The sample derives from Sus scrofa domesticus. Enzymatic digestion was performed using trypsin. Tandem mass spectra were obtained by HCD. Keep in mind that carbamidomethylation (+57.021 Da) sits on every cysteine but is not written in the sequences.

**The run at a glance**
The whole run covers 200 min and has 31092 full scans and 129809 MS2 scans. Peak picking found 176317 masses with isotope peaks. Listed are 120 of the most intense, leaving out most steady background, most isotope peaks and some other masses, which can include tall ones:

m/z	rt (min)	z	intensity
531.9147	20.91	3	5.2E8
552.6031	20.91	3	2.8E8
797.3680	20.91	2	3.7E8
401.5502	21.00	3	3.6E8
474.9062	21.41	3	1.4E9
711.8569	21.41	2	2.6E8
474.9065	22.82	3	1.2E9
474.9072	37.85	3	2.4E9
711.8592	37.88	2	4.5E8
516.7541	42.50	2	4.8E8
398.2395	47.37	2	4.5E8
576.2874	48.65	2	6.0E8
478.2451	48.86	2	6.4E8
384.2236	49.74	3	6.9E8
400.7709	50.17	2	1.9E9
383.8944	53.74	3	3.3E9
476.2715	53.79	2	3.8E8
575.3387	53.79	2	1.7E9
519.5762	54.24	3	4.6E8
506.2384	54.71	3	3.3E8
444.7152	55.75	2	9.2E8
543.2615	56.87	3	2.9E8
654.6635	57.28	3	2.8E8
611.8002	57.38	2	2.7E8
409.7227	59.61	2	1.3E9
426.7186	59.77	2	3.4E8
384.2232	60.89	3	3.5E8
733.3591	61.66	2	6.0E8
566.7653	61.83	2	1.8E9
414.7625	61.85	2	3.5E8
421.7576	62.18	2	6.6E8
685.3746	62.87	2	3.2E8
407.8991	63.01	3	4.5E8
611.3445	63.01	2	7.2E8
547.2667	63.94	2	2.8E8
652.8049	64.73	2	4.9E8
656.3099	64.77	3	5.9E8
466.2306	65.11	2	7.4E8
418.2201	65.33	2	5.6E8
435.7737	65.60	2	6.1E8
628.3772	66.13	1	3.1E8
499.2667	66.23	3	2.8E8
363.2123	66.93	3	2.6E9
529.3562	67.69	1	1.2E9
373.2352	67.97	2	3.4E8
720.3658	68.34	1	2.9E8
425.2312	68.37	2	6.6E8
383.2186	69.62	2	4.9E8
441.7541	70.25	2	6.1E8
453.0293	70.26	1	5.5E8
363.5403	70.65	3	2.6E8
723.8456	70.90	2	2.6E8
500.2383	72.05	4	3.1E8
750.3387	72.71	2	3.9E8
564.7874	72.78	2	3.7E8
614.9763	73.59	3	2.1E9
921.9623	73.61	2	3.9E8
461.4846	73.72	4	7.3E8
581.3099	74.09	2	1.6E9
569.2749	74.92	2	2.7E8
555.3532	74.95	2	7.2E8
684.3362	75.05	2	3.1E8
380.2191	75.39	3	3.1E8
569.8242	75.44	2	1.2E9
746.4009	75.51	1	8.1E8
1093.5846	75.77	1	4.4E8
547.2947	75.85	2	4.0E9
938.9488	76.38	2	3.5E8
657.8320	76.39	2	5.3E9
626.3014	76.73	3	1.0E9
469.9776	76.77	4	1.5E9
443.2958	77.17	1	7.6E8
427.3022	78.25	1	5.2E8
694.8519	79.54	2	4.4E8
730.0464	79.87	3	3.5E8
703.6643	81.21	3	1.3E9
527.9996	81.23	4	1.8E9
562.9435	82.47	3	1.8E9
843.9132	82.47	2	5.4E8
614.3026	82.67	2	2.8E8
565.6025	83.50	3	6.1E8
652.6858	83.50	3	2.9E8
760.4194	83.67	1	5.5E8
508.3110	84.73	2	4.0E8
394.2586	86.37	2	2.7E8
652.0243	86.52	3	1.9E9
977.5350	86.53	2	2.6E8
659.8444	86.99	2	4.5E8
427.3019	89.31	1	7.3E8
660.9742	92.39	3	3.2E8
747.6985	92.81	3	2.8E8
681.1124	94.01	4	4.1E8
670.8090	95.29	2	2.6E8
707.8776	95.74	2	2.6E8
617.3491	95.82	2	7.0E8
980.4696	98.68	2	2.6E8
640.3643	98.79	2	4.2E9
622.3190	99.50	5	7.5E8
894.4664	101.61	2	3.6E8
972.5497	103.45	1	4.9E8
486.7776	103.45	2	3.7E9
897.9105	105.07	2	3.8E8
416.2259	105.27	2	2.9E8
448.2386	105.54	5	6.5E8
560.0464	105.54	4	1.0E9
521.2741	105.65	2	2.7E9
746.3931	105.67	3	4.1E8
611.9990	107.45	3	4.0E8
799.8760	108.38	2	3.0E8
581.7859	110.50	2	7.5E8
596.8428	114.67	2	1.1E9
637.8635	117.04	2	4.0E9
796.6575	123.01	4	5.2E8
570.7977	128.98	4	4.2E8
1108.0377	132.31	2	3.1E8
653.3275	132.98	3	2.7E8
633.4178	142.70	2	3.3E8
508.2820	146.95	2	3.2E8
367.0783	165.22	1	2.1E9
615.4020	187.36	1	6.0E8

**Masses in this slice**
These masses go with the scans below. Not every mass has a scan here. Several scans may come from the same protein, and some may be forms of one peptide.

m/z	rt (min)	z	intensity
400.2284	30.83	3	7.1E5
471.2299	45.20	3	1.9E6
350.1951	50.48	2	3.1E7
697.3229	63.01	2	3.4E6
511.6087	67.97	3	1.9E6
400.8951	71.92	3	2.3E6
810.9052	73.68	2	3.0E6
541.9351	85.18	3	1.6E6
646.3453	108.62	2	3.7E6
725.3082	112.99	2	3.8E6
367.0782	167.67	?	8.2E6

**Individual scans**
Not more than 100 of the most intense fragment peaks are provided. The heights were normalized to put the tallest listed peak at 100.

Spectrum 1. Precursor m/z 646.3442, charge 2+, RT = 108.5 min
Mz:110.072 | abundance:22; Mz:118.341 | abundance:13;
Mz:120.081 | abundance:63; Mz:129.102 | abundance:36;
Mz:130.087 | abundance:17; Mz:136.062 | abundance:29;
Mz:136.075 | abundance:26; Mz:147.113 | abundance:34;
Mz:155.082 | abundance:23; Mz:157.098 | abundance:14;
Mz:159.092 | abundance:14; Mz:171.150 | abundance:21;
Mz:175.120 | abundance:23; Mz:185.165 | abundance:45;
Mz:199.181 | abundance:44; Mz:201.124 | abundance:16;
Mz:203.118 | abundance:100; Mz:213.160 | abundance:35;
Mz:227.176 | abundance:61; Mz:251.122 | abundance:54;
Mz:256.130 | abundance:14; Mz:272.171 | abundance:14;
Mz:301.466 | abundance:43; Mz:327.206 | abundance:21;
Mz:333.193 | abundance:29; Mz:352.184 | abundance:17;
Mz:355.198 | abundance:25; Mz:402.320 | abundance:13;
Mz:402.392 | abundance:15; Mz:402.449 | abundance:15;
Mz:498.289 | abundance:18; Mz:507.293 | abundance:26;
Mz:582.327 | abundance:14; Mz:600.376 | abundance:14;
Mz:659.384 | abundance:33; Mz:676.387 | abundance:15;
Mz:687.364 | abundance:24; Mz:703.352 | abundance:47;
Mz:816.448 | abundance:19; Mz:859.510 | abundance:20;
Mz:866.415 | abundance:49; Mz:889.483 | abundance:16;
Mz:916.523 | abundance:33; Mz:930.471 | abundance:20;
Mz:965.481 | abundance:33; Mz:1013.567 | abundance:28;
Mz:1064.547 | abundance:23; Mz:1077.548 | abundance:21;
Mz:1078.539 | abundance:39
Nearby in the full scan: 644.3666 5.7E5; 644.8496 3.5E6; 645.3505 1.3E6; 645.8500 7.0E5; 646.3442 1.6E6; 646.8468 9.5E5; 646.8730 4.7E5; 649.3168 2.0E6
Putative peptide: FMPGTVVQVWK, 0.85
Protein: Beta-hexosaminidase subunit beta (HEXB, Q29548)
Fragment assignments: Imm-F 120.08, y1-H2O 129.10, y1-NH3 130.09, y1 147.11, Imm-W 159.09, a2 251.12, int(PGT) 256.13, int(VVQ) 327.21, y2 333.19, int(PGTV) 355.20, y9-H2O^2+ 498.29, y9^2+ 507.29, int(PGTVVQ) 582.33, y5 659.38, y7 859.51, y8 916.52, y9 1013.57

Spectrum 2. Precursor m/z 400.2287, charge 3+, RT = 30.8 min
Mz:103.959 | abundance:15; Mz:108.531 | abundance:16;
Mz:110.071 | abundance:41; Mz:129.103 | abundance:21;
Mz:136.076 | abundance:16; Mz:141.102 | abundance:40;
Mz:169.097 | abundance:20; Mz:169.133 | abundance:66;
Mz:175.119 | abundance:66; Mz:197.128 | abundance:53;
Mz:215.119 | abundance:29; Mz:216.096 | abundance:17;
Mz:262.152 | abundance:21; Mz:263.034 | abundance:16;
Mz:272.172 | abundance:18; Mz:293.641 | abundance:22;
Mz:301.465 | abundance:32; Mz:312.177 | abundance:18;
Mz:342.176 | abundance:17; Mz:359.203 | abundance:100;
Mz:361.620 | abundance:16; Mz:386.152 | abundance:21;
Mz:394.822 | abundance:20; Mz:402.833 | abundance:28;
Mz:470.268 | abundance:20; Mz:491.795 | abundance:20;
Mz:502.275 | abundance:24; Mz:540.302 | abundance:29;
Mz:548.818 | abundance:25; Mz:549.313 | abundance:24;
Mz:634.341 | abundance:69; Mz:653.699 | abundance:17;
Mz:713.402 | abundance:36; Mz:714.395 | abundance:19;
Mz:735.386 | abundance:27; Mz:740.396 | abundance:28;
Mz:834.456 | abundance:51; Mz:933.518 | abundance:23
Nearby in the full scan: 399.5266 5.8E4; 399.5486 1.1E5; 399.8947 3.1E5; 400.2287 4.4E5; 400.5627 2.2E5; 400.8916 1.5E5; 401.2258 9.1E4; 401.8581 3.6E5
Putative peptide: APPVVTPHQPR, 0.99
Protein: Lipase maturation factor (LMF2, A0A8D0P5L5)
Fragment assignments: Imm-H 110.07, a2 141.10, b2 169.10, y1 175.12, y2 272.17, y5 634.34, y6 735.39, y7 834.46, y8 933.52

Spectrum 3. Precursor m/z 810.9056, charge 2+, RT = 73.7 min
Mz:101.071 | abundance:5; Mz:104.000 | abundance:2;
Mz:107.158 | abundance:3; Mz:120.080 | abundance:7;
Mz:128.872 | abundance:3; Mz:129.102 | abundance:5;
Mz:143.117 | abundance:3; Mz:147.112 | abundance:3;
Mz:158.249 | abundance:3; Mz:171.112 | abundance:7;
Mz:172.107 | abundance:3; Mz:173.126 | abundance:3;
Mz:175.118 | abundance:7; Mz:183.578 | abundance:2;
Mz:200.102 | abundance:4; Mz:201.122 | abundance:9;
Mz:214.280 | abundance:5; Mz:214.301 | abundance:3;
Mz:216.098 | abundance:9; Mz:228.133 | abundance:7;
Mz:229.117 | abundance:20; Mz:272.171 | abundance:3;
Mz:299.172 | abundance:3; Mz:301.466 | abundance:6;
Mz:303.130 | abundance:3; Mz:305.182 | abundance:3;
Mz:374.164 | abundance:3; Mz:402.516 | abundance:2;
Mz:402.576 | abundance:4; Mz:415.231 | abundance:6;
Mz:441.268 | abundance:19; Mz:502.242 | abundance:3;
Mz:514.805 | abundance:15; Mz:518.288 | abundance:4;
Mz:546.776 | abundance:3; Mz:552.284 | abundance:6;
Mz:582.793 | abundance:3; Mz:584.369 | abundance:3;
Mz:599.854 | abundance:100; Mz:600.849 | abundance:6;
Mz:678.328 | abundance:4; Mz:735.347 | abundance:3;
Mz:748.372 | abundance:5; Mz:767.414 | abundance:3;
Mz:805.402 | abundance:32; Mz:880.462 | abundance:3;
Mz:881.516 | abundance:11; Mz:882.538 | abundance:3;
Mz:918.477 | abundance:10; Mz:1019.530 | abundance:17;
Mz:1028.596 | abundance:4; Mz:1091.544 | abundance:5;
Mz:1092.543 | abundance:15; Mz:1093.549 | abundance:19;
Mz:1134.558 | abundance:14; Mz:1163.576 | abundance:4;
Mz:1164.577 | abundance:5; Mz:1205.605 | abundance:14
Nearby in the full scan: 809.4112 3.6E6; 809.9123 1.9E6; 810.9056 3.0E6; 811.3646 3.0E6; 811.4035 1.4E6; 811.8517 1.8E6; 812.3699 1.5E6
Putative peptide: ISSQADTIGTETLER, 0.99
Protein: Hemoglobin subunit zeta (P02009) (or a close relative)
Fragment assignments: Imm-Q 101.07, a2 173.13, y1 175.12, b2 201.12, int(SSQ) 303.13, int(SSQA) 374.16, y4 518.29, y6 748.37, y7 805.40, y8 918.48, y9 1019.53, y10 1134.56, y11 1205.61

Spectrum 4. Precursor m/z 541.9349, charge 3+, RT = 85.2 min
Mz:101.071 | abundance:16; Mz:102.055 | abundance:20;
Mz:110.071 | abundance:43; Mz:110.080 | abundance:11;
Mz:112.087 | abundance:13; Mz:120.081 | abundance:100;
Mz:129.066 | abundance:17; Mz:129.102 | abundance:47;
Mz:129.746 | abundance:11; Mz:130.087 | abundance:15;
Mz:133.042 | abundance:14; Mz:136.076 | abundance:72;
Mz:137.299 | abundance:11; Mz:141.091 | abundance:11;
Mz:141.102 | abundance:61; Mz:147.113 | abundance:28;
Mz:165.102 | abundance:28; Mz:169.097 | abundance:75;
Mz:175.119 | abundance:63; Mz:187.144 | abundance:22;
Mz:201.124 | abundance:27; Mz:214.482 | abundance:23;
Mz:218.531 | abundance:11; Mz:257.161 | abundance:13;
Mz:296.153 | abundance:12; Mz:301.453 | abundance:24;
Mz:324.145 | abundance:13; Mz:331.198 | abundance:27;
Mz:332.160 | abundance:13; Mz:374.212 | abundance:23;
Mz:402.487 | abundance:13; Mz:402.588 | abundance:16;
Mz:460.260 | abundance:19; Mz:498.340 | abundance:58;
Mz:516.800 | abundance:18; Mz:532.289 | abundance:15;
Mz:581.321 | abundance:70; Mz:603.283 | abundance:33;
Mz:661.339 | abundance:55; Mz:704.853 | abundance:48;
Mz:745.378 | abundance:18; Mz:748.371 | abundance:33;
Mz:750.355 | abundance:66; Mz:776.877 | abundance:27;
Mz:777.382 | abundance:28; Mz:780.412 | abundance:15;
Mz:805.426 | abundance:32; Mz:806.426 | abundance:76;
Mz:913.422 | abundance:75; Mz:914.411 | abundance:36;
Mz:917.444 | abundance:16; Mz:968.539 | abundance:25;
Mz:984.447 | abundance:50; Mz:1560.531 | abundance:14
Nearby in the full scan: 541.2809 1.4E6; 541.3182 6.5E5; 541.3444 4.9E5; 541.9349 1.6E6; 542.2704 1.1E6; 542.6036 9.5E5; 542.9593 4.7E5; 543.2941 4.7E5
Putative peptide: AGSSCEILQEAFRR, 0.99
Protein: Beta-hexosaminidase subunit beta (HEXB, Q29548)
Fragment assignments: a2 101.07, Imm-E 102.06, Imm-R-NH3 112.09, Imm-F 120.08, b2 129.07, Imm-C(cam) 133.04, y1 175.12, y7^2+ 460.26, y8^2+ 516.80, y9^2+ 581.32, y10^2+ 661.34, y11^2+ 704.85, y12^2+ 748.37, y13^2+ 776.88, y13^2+ isotope 777.38, y6 806.43

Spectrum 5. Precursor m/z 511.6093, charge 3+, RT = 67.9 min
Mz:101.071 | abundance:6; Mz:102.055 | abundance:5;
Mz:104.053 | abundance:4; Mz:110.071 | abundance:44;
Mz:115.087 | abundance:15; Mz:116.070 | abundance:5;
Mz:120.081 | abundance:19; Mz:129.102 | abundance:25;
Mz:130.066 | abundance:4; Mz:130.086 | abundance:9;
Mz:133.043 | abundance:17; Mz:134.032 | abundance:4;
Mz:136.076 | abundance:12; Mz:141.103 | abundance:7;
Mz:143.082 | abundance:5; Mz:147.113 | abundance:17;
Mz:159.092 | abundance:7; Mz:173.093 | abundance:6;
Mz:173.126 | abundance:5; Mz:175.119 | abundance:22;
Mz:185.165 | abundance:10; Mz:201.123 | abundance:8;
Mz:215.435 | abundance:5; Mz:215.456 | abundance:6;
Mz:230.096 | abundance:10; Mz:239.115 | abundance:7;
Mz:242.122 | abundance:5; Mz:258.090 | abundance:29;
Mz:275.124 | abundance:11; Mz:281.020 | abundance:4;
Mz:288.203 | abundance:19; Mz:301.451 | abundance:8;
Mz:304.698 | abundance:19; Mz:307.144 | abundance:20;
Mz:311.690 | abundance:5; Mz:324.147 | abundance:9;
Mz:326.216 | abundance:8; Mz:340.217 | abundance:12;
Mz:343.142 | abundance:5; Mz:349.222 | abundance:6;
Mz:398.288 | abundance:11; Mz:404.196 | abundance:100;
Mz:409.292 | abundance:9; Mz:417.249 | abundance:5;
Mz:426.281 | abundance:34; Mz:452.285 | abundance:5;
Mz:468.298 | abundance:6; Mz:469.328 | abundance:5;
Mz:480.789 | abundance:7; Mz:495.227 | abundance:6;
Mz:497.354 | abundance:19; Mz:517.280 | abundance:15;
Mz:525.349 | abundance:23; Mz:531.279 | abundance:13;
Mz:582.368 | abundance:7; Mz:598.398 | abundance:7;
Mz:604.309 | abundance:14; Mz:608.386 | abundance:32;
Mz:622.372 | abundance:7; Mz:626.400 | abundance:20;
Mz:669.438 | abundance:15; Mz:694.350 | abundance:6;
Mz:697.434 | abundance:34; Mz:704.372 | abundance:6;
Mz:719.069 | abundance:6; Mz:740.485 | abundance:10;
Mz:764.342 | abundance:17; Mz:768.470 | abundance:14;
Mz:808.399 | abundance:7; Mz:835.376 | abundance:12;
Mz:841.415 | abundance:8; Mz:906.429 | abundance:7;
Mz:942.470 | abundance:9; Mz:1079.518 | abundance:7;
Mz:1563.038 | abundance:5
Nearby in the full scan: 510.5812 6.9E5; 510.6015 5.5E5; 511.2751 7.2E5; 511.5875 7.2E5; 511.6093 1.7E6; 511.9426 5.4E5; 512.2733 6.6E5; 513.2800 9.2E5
Putative peptide: RVGLVTAACSLPCK as its M+1 isotope, 0.99
Protein: Inositol-3-phosphate synthase 1 (ISYNA1, A0A0B8RVT0)
Fragment assignments: int(AA-CO) 115.09, b2-NH3^2+ 120.08, y1-H2O 129.10, y1-NH3 130.09, Imm-C(cam) 133.04, int(AA) 143.08, y1 147.11, int(TA) 173.09, int(VT-CO) 173.13, int(VT) 201.12, int(PC-CO) 230.10, int(PC) 258.09, b6-H2O^2+ 304.70, y2 307.14, b7-H2O^2+ 340.22, b7^2+ 349.22, a4 398.29, y3 404.20, b4 426.28, y9-H2O^2+ 495.23, a5 497.35, y4 517.28, b5 525.35, y5 604.31, b6-H2O 608.39, b6 626.40, a7 669.44, b7 697.43, y6 764.34, b8 768.47, y7 835.38

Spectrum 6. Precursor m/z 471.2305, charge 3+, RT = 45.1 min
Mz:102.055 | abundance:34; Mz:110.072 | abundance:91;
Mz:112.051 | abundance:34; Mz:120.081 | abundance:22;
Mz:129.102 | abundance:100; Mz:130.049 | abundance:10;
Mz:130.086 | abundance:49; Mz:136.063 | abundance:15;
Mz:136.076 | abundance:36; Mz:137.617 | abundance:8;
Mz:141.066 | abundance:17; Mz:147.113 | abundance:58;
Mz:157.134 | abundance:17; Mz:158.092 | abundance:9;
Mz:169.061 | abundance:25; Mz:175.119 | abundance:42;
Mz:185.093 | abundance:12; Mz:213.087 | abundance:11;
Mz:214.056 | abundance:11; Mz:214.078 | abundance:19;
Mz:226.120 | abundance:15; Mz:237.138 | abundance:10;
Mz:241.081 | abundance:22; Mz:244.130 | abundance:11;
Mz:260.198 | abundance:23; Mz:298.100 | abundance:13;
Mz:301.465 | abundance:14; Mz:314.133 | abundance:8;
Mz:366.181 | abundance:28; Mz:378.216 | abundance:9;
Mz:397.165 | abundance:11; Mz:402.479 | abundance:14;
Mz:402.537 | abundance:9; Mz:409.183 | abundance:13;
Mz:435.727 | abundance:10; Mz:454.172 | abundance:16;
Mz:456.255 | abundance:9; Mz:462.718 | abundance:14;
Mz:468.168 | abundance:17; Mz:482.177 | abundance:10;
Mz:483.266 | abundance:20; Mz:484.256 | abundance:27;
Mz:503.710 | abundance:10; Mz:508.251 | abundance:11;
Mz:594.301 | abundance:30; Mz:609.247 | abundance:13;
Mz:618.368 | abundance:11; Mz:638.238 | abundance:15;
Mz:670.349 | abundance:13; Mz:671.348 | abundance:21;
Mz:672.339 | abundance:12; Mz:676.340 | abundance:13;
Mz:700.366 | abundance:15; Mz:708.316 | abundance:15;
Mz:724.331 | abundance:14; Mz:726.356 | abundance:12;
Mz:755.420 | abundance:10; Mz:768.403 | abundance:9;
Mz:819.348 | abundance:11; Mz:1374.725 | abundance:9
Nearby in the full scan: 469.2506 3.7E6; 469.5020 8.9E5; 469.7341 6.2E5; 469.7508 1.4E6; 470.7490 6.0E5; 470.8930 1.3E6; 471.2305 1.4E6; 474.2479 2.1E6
Putative peptide: QGEEPDHCVVIK as its M+1 isotope, 0.99
Protein: Inositol-3-phosphate synthase 1 (ISYNA1, A0A0B8RVT0)
Fragment assignments: Imm-E 102.06, Imm-H 110.07, y1-H2O 129.10, y1-NH3 130.09, y1 147.11, a2 158.09, b2-NH3 169.06, y2 260.20, b3-NH3 298.10, y6^2+ 378.22, b7^2+ 397.17, y7^2+ 435.73, b8-H2O^2+ 468.17, y8^2+ 484.26, int(PDHCV) 609.25, y5 618.37, b6-H2O 638.24, int(PDHCVV) 708.32, y6 755.42

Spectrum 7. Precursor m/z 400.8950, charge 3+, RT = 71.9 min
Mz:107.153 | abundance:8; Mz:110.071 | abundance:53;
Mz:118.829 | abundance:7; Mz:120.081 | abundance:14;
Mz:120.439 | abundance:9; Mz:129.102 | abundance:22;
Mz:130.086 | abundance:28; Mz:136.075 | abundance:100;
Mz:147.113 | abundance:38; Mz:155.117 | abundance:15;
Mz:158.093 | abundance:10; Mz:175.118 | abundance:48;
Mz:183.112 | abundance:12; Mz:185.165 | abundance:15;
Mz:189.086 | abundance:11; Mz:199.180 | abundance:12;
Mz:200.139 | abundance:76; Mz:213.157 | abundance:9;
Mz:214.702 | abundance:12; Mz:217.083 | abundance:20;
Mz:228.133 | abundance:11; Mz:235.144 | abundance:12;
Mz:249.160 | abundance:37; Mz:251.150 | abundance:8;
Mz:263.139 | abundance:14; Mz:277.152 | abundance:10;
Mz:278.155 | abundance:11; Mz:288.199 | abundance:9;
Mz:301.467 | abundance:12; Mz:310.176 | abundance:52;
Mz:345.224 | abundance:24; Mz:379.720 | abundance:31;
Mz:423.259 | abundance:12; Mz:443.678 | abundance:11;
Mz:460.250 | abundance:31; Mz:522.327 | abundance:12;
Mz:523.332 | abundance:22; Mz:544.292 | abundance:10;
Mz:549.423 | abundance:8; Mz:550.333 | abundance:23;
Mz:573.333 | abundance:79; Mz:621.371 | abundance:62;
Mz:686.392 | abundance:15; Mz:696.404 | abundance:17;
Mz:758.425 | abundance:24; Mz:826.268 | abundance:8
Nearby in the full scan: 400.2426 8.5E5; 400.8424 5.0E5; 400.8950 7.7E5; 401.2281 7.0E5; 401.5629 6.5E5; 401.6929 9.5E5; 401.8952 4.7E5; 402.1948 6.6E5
Putative peptide: LSELHAYVLR, 0.99
Protein: Hemoglobin subunit zeta (P02009) (or a close relative)
Fragment assignments: Imm-H 110.07, Imm-Y 136.08, y1-NH3 158.09, y1 175.12, b2-H2O 183.11, y2 288.20, y6^2+ 379.72, y9^2+ 544.29, y4 550.33, y5 621.37, y6 758.43

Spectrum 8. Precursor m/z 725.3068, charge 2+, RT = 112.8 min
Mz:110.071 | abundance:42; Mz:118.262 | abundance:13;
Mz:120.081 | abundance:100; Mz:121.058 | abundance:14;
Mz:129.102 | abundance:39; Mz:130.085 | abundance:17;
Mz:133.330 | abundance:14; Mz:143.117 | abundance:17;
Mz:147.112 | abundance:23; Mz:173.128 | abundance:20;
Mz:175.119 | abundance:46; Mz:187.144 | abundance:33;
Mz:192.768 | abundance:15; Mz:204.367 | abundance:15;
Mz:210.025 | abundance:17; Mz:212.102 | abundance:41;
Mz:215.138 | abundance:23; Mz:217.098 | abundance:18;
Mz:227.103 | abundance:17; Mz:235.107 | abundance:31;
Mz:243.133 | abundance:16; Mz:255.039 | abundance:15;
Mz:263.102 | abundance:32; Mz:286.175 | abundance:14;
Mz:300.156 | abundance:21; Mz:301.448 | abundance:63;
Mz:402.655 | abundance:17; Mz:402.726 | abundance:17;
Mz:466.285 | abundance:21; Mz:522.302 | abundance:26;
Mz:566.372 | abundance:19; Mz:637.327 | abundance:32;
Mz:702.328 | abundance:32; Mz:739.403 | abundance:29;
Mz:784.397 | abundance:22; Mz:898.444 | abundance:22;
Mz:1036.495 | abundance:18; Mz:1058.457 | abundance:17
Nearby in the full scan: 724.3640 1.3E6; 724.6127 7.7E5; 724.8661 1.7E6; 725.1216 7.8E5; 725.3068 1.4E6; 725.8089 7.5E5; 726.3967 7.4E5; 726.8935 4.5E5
Putative peptide: FDECNFDFISR, 0.99
Protein: CD59 glycoprotein (CD59, O62680)
Fragment assignments: Imm-F 120.08, y1 175.12, a2 235.11, b2 263.10, y4 522.30, y5 637.33, y6 784.40, y7 898.44

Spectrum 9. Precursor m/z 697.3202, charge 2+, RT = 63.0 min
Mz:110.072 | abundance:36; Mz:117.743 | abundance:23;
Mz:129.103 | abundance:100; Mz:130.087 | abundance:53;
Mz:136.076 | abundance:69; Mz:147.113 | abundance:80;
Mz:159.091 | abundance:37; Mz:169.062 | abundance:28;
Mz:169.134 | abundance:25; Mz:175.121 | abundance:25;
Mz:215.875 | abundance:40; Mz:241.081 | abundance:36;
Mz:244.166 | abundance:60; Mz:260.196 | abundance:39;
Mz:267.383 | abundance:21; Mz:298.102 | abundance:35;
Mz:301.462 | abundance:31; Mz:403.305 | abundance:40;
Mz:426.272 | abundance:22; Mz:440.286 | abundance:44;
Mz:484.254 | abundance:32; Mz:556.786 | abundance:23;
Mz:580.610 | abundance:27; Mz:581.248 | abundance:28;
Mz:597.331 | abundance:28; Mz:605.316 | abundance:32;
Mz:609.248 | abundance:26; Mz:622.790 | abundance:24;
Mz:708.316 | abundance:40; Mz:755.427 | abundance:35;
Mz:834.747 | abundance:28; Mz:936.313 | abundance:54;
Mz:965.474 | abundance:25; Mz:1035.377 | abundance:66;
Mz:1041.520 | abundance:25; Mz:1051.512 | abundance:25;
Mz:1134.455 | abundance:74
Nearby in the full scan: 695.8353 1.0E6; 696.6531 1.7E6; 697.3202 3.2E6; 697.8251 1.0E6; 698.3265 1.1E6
Putative peptide: [Gln->pyro-Glu]-QGEEPDHCVVIK, 0.90
Protein: Inositol-3-phosphate synthase 1 (ISYNA1, A0A0B8RVT0)
Fragment assignments: Imm-H 110.07, y1-H2O 129.10, y1-NH3 130.09, y1 147.11, b2 169.06, y2 260.20, b3 298.10, y8^2+ 484.25, int(PDHCV) 609.25, int(PDHCVV) 708.32, y6 755.43, b8 936.31, b9 1035.38, b10 1134.46

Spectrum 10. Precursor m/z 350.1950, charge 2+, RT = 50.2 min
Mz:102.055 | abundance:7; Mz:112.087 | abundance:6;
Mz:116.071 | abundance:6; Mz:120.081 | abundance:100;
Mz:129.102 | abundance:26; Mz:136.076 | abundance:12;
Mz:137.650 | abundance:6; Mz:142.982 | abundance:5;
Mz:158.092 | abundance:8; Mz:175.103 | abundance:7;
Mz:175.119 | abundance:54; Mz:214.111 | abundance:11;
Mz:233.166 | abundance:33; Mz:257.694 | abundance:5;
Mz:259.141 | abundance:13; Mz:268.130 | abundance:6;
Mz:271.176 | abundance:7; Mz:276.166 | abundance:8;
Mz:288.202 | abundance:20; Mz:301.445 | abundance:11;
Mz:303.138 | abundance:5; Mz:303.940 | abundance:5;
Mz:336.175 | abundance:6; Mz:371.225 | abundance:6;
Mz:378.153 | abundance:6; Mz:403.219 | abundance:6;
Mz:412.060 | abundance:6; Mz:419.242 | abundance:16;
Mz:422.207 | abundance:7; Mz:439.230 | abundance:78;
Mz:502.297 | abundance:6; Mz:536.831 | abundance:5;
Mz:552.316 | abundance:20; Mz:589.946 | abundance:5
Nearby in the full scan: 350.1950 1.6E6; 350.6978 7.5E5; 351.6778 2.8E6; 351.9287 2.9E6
Putative peptide: unassigned

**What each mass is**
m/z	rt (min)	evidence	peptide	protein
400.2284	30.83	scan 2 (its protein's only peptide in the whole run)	APPVVTPHQPR	LMF2 (rests on one peptide)
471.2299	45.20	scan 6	QGEEPDHCVVIK as its M+1 isotope	ISYNA1
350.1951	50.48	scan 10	unassigned	-
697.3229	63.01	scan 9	[Gln->pyro-Glu]-QGEEPDHCVVIK	ISYNA1
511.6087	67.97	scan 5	RVGLVTAACSLPCK as its M+1 isotope	ISYNA1
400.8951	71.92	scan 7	LSELHAYVLR	Hemoglobin subunit zeta (P02009) (or a close relative)
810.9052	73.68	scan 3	ISSQADTIGTETLER	Hemoglobin subunit zeta (P02009) (or a close relative)
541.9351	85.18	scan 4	AGSSCEILQEAFRR	HEXB
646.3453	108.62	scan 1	FMPGTVVQVWK	HEXB
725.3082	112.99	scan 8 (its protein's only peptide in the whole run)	FDECNFDFISR	CD59 (rests on one peptide)
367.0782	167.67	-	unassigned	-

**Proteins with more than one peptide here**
- Scans 1 and 4: 2 peptides of Beta-hexosaminidase subunit beta (HEXB, Q29548). These scans cover residues 63-76 and 389-399 of its 531 residues.
- Scans 3 and 7: 2 peptides of Hemoglobin subunit zeta (P02009). These scans cover residues 17-31 and 83-92 of its 141 residues.
- Scans 5, 6 and 9: 2 peptides of Inositol-3-phosphate synthase 1 (ISYNA1, A0A0B8RVT0). These scans cover residues 373-384 and 515-528 of its 556 residues.